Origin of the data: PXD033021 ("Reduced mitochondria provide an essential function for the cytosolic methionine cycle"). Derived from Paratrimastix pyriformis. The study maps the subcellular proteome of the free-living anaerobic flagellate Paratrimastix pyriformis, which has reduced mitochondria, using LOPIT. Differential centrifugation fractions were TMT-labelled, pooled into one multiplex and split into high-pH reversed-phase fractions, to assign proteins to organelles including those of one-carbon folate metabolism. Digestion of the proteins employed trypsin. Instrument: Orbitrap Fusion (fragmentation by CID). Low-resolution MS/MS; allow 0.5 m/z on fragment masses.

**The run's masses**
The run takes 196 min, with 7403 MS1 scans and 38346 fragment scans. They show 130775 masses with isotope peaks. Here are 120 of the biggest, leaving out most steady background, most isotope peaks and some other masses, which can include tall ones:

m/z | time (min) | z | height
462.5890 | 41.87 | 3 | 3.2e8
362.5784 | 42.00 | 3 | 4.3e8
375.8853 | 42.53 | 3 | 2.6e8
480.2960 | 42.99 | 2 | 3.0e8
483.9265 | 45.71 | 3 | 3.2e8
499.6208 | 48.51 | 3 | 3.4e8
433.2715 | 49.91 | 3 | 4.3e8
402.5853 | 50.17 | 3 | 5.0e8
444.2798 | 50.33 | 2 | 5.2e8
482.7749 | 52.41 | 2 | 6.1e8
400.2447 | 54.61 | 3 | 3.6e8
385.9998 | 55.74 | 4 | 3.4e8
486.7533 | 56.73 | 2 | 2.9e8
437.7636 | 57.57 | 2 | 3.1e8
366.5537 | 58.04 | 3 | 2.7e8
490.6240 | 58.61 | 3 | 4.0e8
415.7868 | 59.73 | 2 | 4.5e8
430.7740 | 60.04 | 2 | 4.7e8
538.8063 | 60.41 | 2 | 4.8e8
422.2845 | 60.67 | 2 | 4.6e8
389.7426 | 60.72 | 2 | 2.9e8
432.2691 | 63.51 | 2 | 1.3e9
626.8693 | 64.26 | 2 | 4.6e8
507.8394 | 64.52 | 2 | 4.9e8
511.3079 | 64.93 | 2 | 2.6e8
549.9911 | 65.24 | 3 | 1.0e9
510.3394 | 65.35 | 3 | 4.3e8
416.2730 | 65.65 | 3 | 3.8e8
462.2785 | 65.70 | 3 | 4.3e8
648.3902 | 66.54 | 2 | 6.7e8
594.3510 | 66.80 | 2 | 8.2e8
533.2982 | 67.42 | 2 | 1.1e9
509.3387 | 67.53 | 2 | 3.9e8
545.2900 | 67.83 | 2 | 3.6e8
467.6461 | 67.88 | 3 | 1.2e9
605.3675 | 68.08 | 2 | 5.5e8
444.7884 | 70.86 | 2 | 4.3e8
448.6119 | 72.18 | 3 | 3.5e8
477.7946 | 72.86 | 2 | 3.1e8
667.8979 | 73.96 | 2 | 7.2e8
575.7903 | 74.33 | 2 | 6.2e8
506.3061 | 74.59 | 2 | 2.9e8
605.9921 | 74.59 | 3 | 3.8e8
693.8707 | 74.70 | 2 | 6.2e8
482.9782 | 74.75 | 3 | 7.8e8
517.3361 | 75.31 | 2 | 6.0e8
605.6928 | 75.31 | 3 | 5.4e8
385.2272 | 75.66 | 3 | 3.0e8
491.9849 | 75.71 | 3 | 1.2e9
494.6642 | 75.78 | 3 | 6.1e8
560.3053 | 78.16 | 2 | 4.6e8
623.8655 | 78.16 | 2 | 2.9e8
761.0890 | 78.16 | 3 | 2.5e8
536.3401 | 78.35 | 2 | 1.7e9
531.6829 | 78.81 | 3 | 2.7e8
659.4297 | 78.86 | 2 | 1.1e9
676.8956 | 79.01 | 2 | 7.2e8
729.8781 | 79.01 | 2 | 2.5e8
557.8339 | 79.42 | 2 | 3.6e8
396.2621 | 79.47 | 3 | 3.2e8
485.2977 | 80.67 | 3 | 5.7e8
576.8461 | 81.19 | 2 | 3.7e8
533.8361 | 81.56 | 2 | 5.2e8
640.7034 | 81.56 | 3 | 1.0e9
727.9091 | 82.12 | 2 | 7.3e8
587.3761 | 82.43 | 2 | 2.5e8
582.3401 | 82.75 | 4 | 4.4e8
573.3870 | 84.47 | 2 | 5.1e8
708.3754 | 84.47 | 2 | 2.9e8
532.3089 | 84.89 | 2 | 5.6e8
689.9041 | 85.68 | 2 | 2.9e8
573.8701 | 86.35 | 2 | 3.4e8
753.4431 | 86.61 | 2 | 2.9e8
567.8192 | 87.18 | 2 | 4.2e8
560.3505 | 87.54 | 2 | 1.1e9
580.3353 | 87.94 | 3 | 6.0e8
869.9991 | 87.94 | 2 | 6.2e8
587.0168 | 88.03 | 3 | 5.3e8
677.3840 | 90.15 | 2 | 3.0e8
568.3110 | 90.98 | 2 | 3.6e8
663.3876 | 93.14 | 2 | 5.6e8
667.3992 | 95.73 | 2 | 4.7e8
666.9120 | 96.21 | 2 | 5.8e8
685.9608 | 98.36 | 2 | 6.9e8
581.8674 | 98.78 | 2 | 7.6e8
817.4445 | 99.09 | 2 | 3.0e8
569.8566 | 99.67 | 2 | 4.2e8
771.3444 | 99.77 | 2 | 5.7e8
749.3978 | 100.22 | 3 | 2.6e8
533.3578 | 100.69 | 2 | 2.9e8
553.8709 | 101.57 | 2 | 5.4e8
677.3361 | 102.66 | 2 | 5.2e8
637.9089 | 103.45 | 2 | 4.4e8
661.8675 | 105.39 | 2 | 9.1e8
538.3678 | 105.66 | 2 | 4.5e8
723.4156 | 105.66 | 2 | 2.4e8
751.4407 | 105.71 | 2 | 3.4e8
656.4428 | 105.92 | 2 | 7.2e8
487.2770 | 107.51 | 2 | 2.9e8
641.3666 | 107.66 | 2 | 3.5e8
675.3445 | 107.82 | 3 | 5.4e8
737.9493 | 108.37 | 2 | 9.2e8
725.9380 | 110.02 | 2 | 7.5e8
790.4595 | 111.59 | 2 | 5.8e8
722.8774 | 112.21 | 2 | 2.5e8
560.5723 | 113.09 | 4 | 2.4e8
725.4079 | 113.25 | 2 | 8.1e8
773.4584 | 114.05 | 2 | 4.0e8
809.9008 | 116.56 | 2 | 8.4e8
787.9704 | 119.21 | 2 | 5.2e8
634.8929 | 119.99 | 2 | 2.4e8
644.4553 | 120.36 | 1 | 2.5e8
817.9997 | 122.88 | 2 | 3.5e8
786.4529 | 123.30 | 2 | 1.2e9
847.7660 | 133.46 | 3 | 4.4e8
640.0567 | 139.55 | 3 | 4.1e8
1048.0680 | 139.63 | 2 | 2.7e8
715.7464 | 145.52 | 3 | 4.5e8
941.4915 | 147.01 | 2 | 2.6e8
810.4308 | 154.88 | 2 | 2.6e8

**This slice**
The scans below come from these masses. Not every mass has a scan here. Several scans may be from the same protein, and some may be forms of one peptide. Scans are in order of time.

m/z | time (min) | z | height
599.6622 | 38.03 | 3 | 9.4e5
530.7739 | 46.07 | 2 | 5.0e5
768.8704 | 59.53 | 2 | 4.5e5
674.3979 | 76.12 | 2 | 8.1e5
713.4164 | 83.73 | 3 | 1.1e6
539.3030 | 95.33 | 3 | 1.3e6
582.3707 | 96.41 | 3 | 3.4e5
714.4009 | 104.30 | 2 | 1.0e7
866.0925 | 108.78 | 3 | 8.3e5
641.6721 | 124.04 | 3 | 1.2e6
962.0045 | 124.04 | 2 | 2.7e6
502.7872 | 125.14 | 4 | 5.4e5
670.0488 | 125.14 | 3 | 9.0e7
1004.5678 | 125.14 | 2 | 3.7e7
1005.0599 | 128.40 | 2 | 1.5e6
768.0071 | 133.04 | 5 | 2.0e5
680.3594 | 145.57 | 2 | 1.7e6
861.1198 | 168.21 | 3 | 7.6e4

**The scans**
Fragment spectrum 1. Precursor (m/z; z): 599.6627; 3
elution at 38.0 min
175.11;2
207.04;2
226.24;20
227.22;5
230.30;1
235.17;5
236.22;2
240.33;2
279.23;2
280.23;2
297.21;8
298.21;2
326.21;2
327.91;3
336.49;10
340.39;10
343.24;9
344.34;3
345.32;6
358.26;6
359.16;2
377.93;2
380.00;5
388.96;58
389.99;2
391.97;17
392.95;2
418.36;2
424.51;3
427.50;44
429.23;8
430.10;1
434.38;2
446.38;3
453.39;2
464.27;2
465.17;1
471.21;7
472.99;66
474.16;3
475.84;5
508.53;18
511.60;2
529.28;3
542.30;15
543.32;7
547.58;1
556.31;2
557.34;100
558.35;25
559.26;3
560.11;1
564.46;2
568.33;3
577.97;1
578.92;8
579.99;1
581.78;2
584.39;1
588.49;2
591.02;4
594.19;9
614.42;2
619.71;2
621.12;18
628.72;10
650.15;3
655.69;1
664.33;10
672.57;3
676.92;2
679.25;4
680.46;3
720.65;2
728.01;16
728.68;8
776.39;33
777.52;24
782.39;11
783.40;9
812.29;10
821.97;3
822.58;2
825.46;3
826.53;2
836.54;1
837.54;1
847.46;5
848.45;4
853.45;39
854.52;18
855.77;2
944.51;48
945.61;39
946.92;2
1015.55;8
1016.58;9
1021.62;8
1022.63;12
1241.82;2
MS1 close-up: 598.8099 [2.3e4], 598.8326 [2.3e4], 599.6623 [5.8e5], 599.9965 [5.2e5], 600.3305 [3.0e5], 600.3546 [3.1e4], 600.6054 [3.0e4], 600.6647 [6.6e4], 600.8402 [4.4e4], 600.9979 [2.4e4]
Annotation:
| m/z | ion |
|---|---|
| 175.11 | y1 +R |
| 343.24 | y3 +PA |
| 471.21 | y4 +Q |
| 542.30 | y5 +A |
| 679.25 | y6 +H |
| 340.39 | y6++ |
| 388.96 | y7++ +P |
| 847.46 | y8 +A |
| 944.51 | y9 +P |
| 472.99 | y9++ |
| 1015.55 | y10 +A |
| 508.53 | y10++ |
| 621.12 | y12++ +PQ |
| 358.26 | b1 +(tmt)-Q |
| 429.23 | b2 +A |
| 557.34 | b3 +Q |
| 782.39 | b5 +PQ |
| 853.45 | b6 +A |
| 427.50 | b6++ |
| 475.84 | b7++ +P |
| 1021.62 | b8 +A |
| 628.72 | b10++ +PH |
| 664.33 | b11++ +A |
| 728.01 | b12++ +Q |
| 812.29 | b14++ +PA |
| 529.28 | a3 |
| 825.46 | a6 |
| 776.39 | y7 or b13++ |
| 359.16 | b1 iso1 |
| 430.10 | b2 iso1 |
| 558.35 | b3 iso1 |
| 848.45 | y8 iso1 |
| 854.52 | b6 iso1 |
Sequences that fit:
* (tmt)-QAQPQAPAPHAQPAR (confident)
Protein: Eukaryotic translation initiation factor 4G (PAPYR_1561, A0ABQ8URW8)

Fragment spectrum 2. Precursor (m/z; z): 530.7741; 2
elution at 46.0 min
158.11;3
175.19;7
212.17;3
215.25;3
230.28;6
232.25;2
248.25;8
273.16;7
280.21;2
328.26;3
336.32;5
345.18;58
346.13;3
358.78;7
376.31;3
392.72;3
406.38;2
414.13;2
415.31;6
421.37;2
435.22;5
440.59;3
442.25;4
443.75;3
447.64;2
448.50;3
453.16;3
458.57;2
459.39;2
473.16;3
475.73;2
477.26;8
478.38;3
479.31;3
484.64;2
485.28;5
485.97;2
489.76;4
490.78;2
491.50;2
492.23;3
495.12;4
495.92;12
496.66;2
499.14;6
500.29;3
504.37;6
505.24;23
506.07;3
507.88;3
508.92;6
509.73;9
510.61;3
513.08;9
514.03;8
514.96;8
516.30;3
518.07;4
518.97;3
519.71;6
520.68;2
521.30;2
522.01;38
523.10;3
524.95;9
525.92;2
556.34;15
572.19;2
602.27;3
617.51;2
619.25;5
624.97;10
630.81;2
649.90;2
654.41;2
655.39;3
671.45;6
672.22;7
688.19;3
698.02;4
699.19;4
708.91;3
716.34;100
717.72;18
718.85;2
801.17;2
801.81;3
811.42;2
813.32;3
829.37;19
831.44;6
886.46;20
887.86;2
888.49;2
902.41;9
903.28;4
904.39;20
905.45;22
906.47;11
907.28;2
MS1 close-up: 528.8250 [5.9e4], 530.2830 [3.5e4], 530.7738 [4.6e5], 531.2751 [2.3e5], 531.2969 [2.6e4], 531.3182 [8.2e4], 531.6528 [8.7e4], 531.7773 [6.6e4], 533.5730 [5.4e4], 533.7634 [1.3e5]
Annotation:
| m/z | ion |
|---|---|
| 175.19 | y1 +R |
| 232.25 | y2 +G |
| 556.34 | y5 +PNL |
| 716.34 | y6 +C(cam) |
| 505.24 | b2 +(tmt)-DC(cam) |
| 602.27 | b3 +P |
| 829.37 | b5 +NL |
| 886.46 | b6 +G |
| 158.11 | y1-NH3 |
| 442.25 | y4-NH3 |
| 811.42 | b5-H2O |
| 477.26 | a2 |
| 345.18 | b1 or y3 |
| 522.01 | precursor-H2O++ |
| 506.07 | b2 iso1 |
Sequences that fit:
* (tmt)-DC(cam)PNLGR (confident)
Protein: Eukaryotic translation initiation factor 4G (PAPYR_1561, A0ABQ8URW8)

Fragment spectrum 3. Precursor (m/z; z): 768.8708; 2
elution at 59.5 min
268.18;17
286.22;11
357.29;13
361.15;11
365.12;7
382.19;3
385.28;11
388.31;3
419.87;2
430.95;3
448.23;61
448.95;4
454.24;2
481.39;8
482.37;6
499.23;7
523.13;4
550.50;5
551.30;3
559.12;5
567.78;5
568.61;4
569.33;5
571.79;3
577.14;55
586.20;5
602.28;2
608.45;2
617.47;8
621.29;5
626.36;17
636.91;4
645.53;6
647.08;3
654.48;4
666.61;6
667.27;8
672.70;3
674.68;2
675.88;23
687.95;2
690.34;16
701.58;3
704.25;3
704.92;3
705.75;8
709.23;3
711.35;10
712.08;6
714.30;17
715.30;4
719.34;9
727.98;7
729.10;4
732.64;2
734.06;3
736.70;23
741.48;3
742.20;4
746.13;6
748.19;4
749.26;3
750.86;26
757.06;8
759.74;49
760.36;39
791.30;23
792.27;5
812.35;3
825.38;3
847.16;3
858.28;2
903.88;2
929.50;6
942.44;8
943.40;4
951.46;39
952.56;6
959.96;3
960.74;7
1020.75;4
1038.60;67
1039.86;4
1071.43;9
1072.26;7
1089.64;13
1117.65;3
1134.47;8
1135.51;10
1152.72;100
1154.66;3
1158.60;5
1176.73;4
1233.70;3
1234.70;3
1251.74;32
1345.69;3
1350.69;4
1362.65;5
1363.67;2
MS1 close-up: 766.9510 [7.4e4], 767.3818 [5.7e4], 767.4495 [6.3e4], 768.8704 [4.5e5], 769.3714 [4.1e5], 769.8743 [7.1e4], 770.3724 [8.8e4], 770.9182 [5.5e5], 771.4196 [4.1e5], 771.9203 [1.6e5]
Annotation:
| m/z | ion |
|---|---|
| 361.15 | y3 +GER |
| 448.23 | y4 +S |
| 690.34 | y6 +LE |
| 791.30 | y7 +T |
| 951.46 | y8 +C(cam) |
| 1038.60 | y9 +S |
| 1152.72 | y10 +N |
| 1251.74 | y11 +V |
| 626.36 | y11++ |
| 1350.69 | y12 +V |
| 675.88 | y12++ |
| 719.34 | y13++ +S |
| 286.22 | b3 +VSV |
| 385.28 | b4 +V |
| 499.23 | b5 +N |
| 1089.64 | b10 |
| 1176.73 | b11 +S |
| 1362.65 | b13 +GE |
| 1134.47 | y10-H2O |
| 1135.51 | y10-NH3 |
| 617.47 | y11-H2O++ |
| 268.18 | b3-H2O |
| 481.39 | b5-H2O |
| 569.33 | b6-NH3 |
| 942.44 | b9-H2O |
| 1071.43 | b10-H2O |
| 1158.60 | b11-H2O |
| 1345.69 | b13-NH3 |
| 357.29 | a4 |
| 577.14 | y5 or y10++ |
| 759.74 | precursor-H2O++ |
| 792.27 | y7 iso1 |
| 952.56 | y8 iso1 |
| 1072.26 | b10-H2O iso1 |
| 1363.67 | b13 iso1 |
Sequences that fit:
* VSVVNSC(cam)TLESGER (confident)
Protein: Membrane protein (PAPYR_5999, A0ABQ8ULF5)

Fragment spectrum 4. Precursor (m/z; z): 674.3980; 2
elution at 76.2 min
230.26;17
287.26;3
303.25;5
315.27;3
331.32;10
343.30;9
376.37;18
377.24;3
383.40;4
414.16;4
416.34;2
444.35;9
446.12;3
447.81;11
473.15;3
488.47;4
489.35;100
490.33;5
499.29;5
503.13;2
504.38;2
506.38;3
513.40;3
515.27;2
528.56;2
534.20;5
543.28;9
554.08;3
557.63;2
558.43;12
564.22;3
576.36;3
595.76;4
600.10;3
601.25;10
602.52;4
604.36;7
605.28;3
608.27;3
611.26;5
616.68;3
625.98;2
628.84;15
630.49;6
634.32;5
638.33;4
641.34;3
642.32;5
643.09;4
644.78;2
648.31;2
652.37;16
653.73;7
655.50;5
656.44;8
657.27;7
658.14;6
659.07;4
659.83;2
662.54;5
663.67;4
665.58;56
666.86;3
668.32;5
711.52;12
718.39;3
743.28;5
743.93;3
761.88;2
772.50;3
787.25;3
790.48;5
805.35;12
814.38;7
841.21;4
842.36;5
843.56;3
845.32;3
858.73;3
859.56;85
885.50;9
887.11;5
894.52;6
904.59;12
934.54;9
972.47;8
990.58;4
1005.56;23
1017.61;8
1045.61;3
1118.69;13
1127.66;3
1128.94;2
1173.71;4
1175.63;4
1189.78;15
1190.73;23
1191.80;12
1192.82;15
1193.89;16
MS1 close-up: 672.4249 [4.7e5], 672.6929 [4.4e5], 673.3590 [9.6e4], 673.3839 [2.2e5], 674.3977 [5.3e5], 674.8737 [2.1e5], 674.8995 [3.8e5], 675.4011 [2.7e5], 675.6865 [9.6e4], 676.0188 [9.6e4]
Annotation: none
Sequences that fit: none found

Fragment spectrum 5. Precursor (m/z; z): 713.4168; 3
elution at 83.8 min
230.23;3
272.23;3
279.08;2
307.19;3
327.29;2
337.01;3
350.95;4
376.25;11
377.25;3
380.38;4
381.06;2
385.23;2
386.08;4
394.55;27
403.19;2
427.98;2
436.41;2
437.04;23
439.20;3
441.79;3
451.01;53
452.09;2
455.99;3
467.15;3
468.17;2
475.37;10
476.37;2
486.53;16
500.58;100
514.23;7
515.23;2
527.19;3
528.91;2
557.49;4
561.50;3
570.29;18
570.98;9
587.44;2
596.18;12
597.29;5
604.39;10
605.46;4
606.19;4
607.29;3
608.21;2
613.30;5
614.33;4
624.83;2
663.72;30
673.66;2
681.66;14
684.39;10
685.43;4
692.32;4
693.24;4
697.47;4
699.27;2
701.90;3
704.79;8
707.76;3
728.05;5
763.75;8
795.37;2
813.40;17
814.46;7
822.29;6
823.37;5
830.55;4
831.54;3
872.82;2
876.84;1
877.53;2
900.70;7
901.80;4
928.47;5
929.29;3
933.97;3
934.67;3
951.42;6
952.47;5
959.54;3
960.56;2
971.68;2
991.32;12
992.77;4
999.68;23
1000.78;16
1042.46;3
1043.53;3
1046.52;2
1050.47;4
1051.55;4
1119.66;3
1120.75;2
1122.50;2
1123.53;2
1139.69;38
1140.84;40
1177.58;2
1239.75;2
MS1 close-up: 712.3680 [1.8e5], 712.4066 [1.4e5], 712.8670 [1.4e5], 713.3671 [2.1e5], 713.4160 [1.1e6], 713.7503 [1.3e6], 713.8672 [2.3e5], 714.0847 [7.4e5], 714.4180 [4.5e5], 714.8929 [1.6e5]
Annotation:
| m/z | ion |
|---|---|
| 272.23 | y2 +PR |
| 514.23 | y4 +QN |
| 613.30 | y5 +V |
| 684.39 | y6 +A |
| 813.40 | y7 +E |
| 928.47 | y8 +D |
| 1042.46 | y9 +N |
| 1139.69 | y10 +P |
| 570.29 | y10++ |
| 587.44 | b1 +(tmt)-K(tmt) |
| 394.55 | b3++ +LS |
| 900.70 | b4 +L |
| 451.01 | b4++ |
| 999.68 | b5 +V |
| 500.58 | b5++ |
| 663.72 | b8++ +PND |
| 728.05 | b9++ +E |
| 763.75 | b10++ +A |
| 515.23 | y4 iso1 |
| 685.43 | y6 iso1 |
| 814.46 | y7 iso1 |
| 901.80 | b4 iso1 |
| 929.29 | y8 iso1 |
| 1000.78 | b5 iso1 |
Sequences that fit:
* (tmt)-K(tmt)LSLVPNDEAVQNPR (confident)
Protein: Endoplasmic reticulum junction formation protein lunapark (PAPYR_4922, A0ABQ8UP73)

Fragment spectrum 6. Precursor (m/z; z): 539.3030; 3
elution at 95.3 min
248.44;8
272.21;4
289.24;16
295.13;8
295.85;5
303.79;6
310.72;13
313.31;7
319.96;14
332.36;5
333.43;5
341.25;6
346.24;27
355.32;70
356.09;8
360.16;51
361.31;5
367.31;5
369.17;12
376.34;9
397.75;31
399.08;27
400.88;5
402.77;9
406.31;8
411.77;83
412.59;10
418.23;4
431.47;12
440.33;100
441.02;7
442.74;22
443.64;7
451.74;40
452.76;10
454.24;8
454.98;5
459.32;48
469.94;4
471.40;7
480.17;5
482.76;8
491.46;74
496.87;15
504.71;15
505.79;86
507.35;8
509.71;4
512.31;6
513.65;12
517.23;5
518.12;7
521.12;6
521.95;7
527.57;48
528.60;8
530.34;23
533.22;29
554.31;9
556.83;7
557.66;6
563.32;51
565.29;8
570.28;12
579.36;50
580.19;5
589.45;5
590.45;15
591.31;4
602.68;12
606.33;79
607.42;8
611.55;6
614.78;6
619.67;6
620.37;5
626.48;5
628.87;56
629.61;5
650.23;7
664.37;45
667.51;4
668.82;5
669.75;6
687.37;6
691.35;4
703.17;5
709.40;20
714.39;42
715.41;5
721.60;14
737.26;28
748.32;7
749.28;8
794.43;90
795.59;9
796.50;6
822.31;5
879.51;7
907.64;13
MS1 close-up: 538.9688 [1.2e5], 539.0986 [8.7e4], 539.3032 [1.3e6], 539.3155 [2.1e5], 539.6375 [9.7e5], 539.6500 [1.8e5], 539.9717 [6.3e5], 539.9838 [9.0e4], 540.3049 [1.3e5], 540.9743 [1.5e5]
Annotation:
| m/z | ion |
|---|---|
| 289.24 | y2 +NR |
| 360.16 | y3 +A |
| 459.32 | y4 +V |
| 606.33 | y5 +F |
| 737.26 | y6 +M |
| 369.17 | y6++ |
| 794.43 | y7 +G |
| 397.75 | y7++ |
| 454.24 | y8++ +L |
| 367.31 | b1 +(tmt)-H |
| 319.96 | b4++ +IGT |
| 709.40 | b5 +A |
| 355.32 | b5++ |
| 411.77 | b6++ +L |
| 879.51 | b7 +G |
| 440.33 | b7++ |
| 505.79 | b8++ +M |
| 579.36 | b9++ +F |
| 628.87 | b10++ +V |
| 664.37 | b11++ +A |
| 721.60 | b12++ +N |
| 402.77 | b6-H2O++ |
| 431.47 | b7-H2O++ |
| 496.87 | b8-H2O++ |
| 570.28 | b9-H2O++ |
| 361.31 | y3 iso1 |
| 607.42 | y5 iso1 |
| 795.59 | y7 iso1 |
Sequences that fit:
* (tmt)-HIGTALGMFVANR (confident)
Protein: Eukaryotic translation initiation factor 4G (PAPYR_1561, A0ABQ8URW8)

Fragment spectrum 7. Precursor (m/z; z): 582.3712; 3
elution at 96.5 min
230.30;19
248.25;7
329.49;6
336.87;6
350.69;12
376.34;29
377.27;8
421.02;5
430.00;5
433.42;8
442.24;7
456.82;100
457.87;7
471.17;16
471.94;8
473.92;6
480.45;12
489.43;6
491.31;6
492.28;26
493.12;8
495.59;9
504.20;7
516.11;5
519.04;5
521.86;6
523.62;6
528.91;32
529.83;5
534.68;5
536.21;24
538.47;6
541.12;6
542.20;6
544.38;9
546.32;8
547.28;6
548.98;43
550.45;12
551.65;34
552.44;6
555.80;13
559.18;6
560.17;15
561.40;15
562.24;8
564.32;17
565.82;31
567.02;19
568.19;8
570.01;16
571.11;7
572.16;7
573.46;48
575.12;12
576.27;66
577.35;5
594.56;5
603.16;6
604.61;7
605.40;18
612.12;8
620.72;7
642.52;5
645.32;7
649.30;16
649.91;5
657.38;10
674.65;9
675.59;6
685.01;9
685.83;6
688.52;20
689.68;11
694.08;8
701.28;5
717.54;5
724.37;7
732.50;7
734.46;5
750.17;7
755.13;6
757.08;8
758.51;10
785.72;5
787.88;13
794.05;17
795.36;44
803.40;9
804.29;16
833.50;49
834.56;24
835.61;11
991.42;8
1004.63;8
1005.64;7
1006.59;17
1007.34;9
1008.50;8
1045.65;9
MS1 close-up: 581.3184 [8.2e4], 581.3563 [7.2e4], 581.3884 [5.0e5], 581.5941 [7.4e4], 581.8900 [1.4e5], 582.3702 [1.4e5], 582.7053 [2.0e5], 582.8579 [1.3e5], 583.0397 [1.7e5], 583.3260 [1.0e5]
Annotation:
| m/z | ion |
|---|---|
| 376.34 | y1 +K(tmt) |
| 536.21 | y2 +C(cam) |
| 649.30 | y3 +L |
| 833.50 | y5 +AI |
| 1045.65 | y7 +PD |
| 350.69 | b2++ +(tmt)-K(tmt)L |
| 456.82 | b4++ +PD |
| 492.28 | b5++ +A |
| 548.98 | b6++ +I |
| 605.40 | b7++ +L |
| 576.27 | precursor-H2O+++ |
| 377.27 | y1 iso1 |
| 834.56 | y5 iso1 |
Sequences that fit:
* (tmt)-K(tmt)LPDAILC(cam)K(tmt) (tentative)
Protein: Splicing factor (PAPYR_1331, A0ABQ8UVK5), if the peptide is right

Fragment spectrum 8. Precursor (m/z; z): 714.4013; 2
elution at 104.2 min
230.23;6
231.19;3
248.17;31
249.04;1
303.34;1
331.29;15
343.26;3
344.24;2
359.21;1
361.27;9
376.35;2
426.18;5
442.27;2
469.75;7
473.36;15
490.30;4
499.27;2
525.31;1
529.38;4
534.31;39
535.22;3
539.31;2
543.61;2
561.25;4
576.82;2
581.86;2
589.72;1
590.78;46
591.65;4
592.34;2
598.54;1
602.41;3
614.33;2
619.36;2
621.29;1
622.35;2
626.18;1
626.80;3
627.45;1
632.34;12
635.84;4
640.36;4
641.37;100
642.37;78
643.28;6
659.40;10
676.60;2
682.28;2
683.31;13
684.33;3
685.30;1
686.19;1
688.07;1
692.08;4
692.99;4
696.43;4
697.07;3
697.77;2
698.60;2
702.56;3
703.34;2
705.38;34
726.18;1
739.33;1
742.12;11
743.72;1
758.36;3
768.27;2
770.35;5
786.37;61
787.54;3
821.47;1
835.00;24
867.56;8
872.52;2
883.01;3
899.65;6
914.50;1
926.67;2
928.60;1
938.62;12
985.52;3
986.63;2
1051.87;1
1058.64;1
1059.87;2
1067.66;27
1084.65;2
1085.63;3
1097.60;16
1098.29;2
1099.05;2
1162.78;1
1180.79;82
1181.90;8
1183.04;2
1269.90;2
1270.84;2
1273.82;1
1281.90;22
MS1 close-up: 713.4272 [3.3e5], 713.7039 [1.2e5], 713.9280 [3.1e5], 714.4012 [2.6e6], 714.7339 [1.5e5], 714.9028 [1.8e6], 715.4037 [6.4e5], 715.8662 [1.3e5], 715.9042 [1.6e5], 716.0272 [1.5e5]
Annotation:
| m/z | ion |
|---|---|
| 248.17 | y2 +TQ |
| 361.27 | y3 +I |
| 490.30 | y4 +E |
| 561.25 | y5 +A |
| 786.37 | y7 +PQ |
| 899.65 | y8 +L |
| 1097.60 | y10 +PT |
| 331.29 | b1 +(tmt)-T |
| 529.38 | b3 +PT |
| 867.56 | b6 +LPQ |
| 938.62 | b7 +A |
| 1067.66 | b8 +E |
| 1180.79 | b9 +I |
| 1281.90 | b10 +T |
| 230.23 | y2-H2O |
| 343.26 | y3-H2O |
| 473.36 | y4-NH3 |
| 705.38 | precursor-H2O++ |
| 787.54 | y7 iso1 |
| 1181.90 | b9 iso1 |
Sequences that fit:
* (tmt)-TPTLPQAEITQ (confident)
Protein: Membrane protein (PAPYR_5999, A0ABQ8ULF5)

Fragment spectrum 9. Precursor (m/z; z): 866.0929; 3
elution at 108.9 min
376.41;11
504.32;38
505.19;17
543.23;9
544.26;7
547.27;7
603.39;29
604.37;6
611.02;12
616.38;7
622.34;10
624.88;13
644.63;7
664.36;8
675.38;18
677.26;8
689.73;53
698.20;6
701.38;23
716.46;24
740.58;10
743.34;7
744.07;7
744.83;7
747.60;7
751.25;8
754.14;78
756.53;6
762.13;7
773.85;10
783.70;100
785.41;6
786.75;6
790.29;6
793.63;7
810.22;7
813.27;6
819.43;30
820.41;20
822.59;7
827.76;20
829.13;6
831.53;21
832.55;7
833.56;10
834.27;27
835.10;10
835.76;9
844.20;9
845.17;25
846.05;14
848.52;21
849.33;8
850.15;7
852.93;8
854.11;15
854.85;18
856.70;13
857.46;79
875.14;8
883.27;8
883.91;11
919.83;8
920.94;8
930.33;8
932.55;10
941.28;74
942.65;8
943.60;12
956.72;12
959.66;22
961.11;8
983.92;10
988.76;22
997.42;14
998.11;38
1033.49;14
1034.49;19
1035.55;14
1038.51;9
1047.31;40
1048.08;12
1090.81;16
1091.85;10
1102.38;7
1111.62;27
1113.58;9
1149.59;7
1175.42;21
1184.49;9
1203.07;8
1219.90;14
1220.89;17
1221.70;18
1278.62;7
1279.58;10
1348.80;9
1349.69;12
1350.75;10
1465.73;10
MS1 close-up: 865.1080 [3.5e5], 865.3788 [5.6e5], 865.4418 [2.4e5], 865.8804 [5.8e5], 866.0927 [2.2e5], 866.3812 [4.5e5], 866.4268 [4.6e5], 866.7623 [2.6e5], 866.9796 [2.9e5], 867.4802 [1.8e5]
Annotation:
| m/z | ion |
|---|---|
| 376.41 | y1 +K(tmt) |
| 504.32 | y2 +Q |
| 603.39 | y3 +V |
| 716.46 | y4 +L |
| 831.53 | y5 +D |
| 959.66 | y6 +Q |
| 1348.80 | y9 +EEM |
| 743.34 | y10++ +H |
| 624.88 | b8++ |
| 689.73 | b9++ +E |
| 754.14 | b10++ +E |
| 819.43 | b11++ +M |
| 941.28 | b13++ +QD |
| 997.42 | b14++ +L |
| 1047.31 | b15++ +V |
| 505.19 | y2 iso1 |
| 604.37 | y3 iso1 |
| 832.55 | y5 iso1 |
Sequences that fit:
* (tmt)-DVVFC(cam)C(cam)THEEMQDLVQK(tmt) (confident)
Protein: COMM domain-containing protein 3 (PAPYR_2186, A0ABQ8UVI6)

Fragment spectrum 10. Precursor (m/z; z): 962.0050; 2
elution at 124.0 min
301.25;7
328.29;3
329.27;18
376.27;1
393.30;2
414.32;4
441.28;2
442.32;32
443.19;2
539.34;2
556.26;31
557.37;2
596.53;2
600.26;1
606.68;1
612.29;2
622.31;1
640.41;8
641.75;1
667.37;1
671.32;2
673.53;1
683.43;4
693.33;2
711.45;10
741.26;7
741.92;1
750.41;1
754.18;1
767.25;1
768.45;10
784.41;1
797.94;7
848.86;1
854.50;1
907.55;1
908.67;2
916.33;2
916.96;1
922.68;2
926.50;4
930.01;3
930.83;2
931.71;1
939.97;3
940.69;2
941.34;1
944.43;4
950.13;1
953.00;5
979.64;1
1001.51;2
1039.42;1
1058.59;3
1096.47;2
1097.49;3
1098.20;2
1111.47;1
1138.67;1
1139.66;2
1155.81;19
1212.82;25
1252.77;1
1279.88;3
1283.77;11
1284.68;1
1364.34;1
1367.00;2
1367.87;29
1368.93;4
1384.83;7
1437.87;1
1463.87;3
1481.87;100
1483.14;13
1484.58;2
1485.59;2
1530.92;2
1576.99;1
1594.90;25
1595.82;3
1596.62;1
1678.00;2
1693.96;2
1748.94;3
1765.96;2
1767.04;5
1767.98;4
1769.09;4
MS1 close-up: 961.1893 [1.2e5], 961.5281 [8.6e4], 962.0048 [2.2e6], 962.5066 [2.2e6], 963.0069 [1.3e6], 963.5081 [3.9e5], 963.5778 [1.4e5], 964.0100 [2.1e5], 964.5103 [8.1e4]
Annotation:
| m/z | ion |
|---|---|
| 556.26 | y4 |
| 944.43 | y7 +C(cam)LD |
| 1001.51 | y8 +G |
| 1058.59 | y9 +G |
| 1155.81 | y10 +P |
| 1212.82 | y11 +G |
| 1283.77 | y12 +A |
| 1384.83 | y13 +T |
| 1481.87 | y14 +P |
| 1594.90 | y15 +L |
| 797.94 | y15++ |
| 329.27 | b1 +(tmt)-V |
| 442.32 | b2 +L |
| 640.41 | b4 +PT |
| 711.45 | b5 +A |
| 768.45 | b6 +G |
| 1139.66 | b10 |
| 1367.87 | b12 +LD |
| 1530.92 | b13 +Y |
| 1748.94 | b15 +FA |
| 926.50 | y7-H2O |
| 1463.87 | y14-H2O |
| 301.25 | a1 |
| 414.32 | a2 |
| 683.43 | a5 |
| 953.00 | precursor-H2O++ |
| 443.19 | b2 iso1 |
| 557.37 | y4 iso1 |
| 1284.68 | y12 iso1 |
| 1368.93 | b12 iso1 |
| 1595.82 | y15 iso1 |
Sequences that fit:
* (tmt)-VLPTAGPGGC(cam)LDYFAR (confident)
Protein: Eukaryotic translation initiation factor 4G (PAPYR_1561, A0ABQ8URW8)

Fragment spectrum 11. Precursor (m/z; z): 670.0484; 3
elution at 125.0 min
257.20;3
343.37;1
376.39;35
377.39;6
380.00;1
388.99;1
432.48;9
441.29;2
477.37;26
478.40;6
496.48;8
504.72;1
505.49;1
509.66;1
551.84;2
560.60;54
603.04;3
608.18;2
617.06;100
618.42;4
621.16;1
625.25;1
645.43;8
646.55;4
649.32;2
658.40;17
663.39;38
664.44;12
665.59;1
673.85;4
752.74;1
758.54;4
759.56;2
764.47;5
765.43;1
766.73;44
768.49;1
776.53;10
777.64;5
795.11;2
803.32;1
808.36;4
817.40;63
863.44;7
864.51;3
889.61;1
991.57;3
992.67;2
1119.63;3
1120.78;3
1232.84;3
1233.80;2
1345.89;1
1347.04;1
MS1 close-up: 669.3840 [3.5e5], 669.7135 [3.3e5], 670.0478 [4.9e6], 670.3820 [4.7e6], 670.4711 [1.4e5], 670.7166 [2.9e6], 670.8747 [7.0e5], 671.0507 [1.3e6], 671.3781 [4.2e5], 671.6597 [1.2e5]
Annotation:
| m/z | ion |
|---|---|
| 376.39 | y1 +K(tmt) |
| 477.37 | y2 +T |
| 663.39 | y3 +W |
| 776.53 | y4 +I |
| 764.47 | b5 |
| 863.44 | b6 +V |
| 432.48 | b6++ |
| 991.57 | b7 +Q |
| 496.48 | b7++ |
| 1119.63 | b8 +Q |
| 560.60 | b8++ |
| 1232.84 | b9 +L |
| 617.06 | b9++ |
| 766.73 | b11++ +IW |
| 817.40 | b12++ +T |
| 645.43 | y3-H2O |
| 758.54 | y4-H2O |
| 377.39 | y1 iso1 |
| 478.40 | y2 iso1 |
| 646.55 | y3-H2O iso1 |
| 664.44 | y3 iso1 |
| 759.56 | y4-H2O iso1 |
| 765.43 | b5 iso1 |
| 777.64 | y4 iso1 |
| 864.51 | b6 iso1 |
| 992.67 | b7 iso1 |
| 1233.80 | b9 iso1 |
Sequences that fit:
* (tmt)-AQGYDVQQLIWTK(tmt) (confident)
Protein: Membrane protein (PAPYR_5999, A0ABQ8ULF5)

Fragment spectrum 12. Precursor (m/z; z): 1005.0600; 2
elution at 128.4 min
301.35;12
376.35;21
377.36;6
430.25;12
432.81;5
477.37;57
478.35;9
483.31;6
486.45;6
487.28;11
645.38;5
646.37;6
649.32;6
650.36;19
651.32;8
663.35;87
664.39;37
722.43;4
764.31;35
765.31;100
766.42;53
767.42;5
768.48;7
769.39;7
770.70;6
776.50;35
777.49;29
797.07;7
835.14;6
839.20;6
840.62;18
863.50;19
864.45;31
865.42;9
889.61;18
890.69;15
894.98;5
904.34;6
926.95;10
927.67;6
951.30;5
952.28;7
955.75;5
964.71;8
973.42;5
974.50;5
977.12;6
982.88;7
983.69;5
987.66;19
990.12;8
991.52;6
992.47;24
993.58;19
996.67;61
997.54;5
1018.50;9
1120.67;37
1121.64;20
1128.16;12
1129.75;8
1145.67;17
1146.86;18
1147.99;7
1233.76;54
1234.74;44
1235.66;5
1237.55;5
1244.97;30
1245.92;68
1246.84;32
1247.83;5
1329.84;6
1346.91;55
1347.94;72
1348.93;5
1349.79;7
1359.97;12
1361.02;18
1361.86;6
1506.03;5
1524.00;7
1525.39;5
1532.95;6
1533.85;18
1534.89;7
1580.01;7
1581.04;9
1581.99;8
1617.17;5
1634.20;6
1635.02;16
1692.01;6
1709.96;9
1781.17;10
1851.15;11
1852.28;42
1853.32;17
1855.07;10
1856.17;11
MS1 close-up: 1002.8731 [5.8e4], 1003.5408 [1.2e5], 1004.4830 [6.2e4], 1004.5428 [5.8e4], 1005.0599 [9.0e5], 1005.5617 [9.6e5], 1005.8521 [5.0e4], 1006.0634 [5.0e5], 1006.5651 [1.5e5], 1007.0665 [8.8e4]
Relative to scan 11, this peptide measures about 0.98 Da heavier. The peaks in common include that scan's y1, y2, y3 and y4.
Annotation:
| m/z | ion |
|---|---|
| 376.35 | y1 +K(tmt) |
| 477.37 | y2 +T |
| 663.35 | y3 +W |
| 776.50 | y4 +I |
| 889.61 | y5 +L |
| 1145.67 | y7 +QQ |
| 1244.97 | y8 +V |
| 1359.97 | y9 +D |
| 1580.01 | y11 +GY |
| 301.35 | b1 +(tmt)-A |
| 430.25 | b2 +Q(deam) |
| 487.28 | b3 +G |
| 650.36 | b4 +Y |
| 765.31 | b5 +D |
| 864.45 | b6 +V |
| 992.47 | b7 +Q |
| 1120.67 | b8 +Q |
| 1233.76 | b9 +L |
| 1346.91 | b10 +I |
| 1532.95 | b11 +W |
| 645.38 | y3-H2O |
| 646.37 | y3-NH3 |
| 1692.01 | y12-NH3 |
| 974.50 | b7-H2O |
| 1329.84 | b10-NH3 |
| 377.36 | y1 iso1 |
| 478.35 | y2 iso1 |
| 651.32 | b4 iso1 |
| 664.39 | y3 iso1 |
| 766.42 | b5 iso1 |
| 865.42 | b6 iso1 |
| 993.58 | b7 iso1 |
| 1121.64 | b8 iso1 |
| 1234.74 | b9 iso1 |
Sequences that fit:
* (tmt)-AQ(deam)GYDVQQLIWTK(tmt) (leaning)
* (tmt)-AQGYDVQQ(deam)LIWTK(tmt) (doubtful)
Protein: Membrane protein (PAPYR_5999, A0ABQ8ULF5)

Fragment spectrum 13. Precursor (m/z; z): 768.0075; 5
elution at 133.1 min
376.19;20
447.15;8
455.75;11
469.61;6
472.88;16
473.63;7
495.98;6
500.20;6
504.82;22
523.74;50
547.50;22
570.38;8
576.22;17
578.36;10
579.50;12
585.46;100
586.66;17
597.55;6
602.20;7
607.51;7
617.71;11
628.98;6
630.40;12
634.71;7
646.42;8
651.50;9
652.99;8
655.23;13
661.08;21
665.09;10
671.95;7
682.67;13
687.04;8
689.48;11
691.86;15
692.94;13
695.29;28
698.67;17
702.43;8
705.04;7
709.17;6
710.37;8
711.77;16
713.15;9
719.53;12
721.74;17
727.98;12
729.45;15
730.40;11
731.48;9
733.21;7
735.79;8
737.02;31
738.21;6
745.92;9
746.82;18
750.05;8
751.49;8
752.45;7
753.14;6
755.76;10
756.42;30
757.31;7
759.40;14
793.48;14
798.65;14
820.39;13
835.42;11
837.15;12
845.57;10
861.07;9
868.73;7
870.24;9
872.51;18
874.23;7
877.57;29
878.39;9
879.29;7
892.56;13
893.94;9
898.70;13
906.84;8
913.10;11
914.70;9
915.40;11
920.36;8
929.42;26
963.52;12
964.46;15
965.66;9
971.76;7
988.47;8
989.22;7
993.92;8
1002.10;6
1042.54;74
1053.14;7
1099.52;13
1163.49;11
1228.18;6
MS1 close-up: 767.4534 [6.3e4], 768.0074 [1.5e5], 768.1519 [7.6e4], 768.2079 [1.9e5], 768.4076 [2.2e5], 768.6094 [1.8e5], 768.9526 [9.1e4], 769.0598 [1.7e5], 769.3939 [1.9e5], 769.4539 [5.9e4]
Annotation:
| m/z | ion |
|---|---|
| 630.40 | y5 |
| 793.48 | y6 +Y |
| 892.56 | y7 +V |
| 963.52 | y8 +A |
| 579.50 | y10++ +GH |
| 872.51 | y15++ |
| 472.88 | b4++ |
| 523.74 | b5++ +T |
| 691.86 | b8++ +VTH |
| 756.42 | b9++ +E |
| 877.57 | b12++ +GAN |
Sequences that fit:
* (tmt)-ELK(tmt)DTVTHEGANPELWDDVAGHAVYTLLQR (fairly confident)
Protein: Eukaryotic translation initiation factor 4G (PAPYR_1561, A0ABQ8URW8)

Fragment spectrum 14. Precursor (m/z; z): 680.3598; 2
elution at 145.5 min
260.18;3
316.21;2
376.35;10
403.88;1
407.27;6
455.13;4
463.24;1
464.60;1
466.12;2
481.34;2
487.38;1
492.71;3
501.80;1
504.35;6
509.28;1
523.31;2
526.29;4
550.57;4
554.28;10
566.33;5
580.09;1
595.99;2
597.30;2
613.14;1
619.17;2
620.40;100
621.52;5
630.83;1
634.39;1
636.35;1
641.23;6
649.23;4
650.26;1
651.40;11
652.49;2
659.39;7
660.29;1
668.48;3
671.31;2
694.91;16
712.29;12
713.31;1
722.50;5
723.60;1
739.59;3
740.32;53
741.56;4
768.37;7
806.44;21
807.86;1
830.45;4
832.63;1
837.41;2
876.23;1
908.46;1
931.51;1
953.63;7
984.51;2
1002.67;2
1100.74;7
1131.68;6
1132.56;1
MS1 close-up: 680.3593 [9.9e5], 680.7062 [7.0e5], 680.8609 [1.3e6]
Annotation:
| m/z | ion |
|---|---|
| 376.35 | y1 +K(tmt) |
| 523.31 | y2 +F |
| 620.40 | y3 +P |
| 806.44 | y4 +W |
| 953.63 | y5 +F |
| 1100.74 | y6 +F |
| 260.18 | b2 +VC(cam) |
| 407.27 | b3 +F |
| 554.28 | b4 +F |
| 740.32 | b5 +W |
| 984.51 | b7 +PF |
| 722.50 | b5-H2O |
| 526.29 | a4 |
| 712.29 | a5 |
| 621.52 | y3 iso1 |
| 723.60 | b5-H2O iso1 |
Sequences that fit:
* VC(cam)FFWPFK(tmt) (confident)
Protein: Membrane protein (PAPYR_5999, A0ABQ8ULF5)

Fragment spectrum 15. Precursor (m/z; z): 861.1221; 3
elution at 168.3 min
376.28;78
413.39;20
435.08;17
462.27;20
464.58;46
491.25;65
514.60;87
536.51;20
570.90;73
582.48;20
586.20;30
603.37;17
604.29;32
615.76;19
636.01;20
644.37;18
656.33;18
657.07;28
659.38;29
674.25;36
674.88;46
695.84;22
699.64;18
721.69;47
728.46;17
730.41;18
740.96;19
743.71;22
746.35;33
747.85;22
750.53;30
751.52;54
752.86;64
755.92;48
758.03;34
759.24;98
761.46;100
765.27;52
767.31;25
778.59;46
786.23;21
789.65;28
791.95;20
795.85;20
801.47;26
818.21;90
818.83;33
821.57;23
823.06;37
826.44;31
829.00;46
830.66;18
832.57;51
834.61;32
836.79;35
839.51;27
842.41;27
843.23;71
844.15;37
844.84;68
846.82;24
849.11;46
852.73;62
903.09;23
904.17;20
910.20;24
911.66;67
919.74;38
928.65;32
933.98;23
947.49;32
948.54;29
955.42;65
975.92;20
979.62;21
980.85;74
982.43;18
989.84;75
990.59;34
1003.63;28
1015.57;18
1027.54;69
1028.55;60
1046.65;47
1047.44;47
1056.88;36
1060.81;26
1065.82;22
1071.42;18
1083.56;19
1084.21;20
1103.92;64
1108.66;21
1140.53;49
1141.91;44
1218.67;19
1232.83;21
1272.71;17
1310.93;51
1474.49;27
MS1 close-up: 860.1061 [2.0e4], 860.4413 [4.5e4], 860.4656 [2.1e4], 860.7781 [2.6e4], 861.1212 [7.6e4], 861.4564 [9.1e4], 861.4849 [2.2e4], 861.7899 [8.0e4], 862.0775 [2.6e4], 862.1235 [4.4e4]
Annotation:
| m/z | ion |
|---|---|
| 376.28 | y1 +K(tmt) |
| 491.25 | y2 +D |
| 604.29 | y3 +I |
| 832.57 | y5 +DL |
| 979.62 | y6 +F |
| 1108.66 | y7 +E |
| 656.33 | y9++ +N(deam)S |
| 721.69 | y10++ +M |
| 1084.21 | y17++ |
| 659.38 | b4 |
| 928.65 | b7 +VLG |
| 1027.54 | b8 +V |
| 1140.53 | b9 +L |
| 570.90 | b9++ |
| 989.84 | b16++ |
| 1103.92 | b18++ +ID |
| 728.46 | b12-H2O++ |
| 730.41 | a5 |
Sequences that fit:
* (tmt)-GQEDVLGVLMN(deam)SEFDLIDK(tmt) (fairly confident)
Protein: Eukaryotic translation initiation factor 4G (PAPYR_1561, A0ABQ8URW8)

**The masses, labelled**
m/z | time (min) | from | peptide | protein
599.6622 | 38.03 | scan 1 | (tmt)-QAQPQAPAPHAQPAR | Eukaryotic translation initiation factor 4G (A0ABQ8URW8)
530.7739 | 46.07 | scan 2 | (tmt)-DC(cam)PNLGR | Eukaryotic translation initiation factor 4G (A0ABQ8URW8)
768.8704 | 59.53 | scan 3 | VSVVNSC(cam)TLESGER | Membrane protein (A0ABQ8ULF5)
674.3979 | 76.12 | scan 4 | unknown | -
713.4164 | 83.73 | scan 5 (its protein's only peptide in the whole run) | (tmt)-K(tmt)LSLVPNDEAVQNPR | Endoplasmic reticulum junction formation protein lunapark (A0ABQ8UP73) (rests on one peptide)
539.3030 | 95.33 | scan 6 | (tmt)-HIGTALGMFVANR | Eukaryotic translation initiation factor 4G (A0ABQ8URW8)
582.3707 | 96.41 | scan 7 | (tmt)-K(tmt)LPDAILC(cam)K(tmt) (uncertain) | Splicing factor (A0ABQ8UVK5), if the peptide is right
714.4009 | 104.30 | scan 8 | (tmt)-TPTLPQAEITQ | Membrane protein (A0ABQ8ULF5)
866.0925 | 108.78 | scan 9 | (tmt)-DVVFC(cam)C(cam)THEEMQDLVQK(tmt) | COMM domain-containing protein 3 (A0ABQ8UVI6)
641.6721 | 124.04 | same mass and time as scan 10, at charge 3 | (tmt)-VLPTAGPGGC(cam)LDYFAR | Eukaryotic translation initiation factor 4G (A0ABQ8URW8)
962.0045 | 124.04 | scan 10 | (tmt)-VLPTAGPGGC(cam)LDYFAR | Eukaryotic translation initiation factor 4G (A0ABQ8URW8)
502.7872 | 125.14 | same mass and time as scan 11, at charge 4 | (tmt)-AQGYDVQQLIWTK(tmt) | Membrane protein (A0ABQ8ULF5)
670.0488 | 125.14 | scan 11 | (tmt)-AQGYDVQQLIWTK(tmt) | Membrane protein (A0ABQ8ULF5)
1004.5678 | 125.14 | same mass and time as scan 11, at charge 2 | (tmt)-AQGYDVQQLIWTK(tmt) | Membrane protein (A0ABQ8ULF5)
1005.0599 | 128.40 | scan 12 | (tmt)-AQ(deam)GYDVQQLIWTK(tmt) (site uncertain) | Membrane protein (A0ABQ8ULF5)
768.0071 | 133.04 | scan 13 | (tmt)-ELK(tmt)DTVTHEGANPELWDDVAGHAVYTLLQR | Eukaryotic translation initiation factor 4G (A0ABQ8URW8)
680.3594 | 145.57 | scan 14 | VC(cam)FFWPFK(tmt) | Membrane protein (A0ABQ8ULF5)
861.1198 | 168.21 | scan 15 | (tmt)-GQEDVLGVLMN(deam)SEFDLIDK(tmt) | Eukaryotic translation initiation factor 4G (A0ABQ8URW8)

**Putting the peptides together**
- Scans 1, 2, 6, 10, 13 and 15: 6 peptides of Eukaryotic translation initiation factor 4G (PAPYR_1561, A0ABQ8URW8). These scans cover residues 887-901, 1003-1032, 1078-1097 and 1130-1164 of its 1333 residues.
- Scans 3, 8, 11, 12 and 14: 4 peptides of Membrane protein (PAPYR_5999, A0ABQ8ULF5). These scans cover residues 162-175, 195-202, 233-243 and 250-262 of its 269 residues.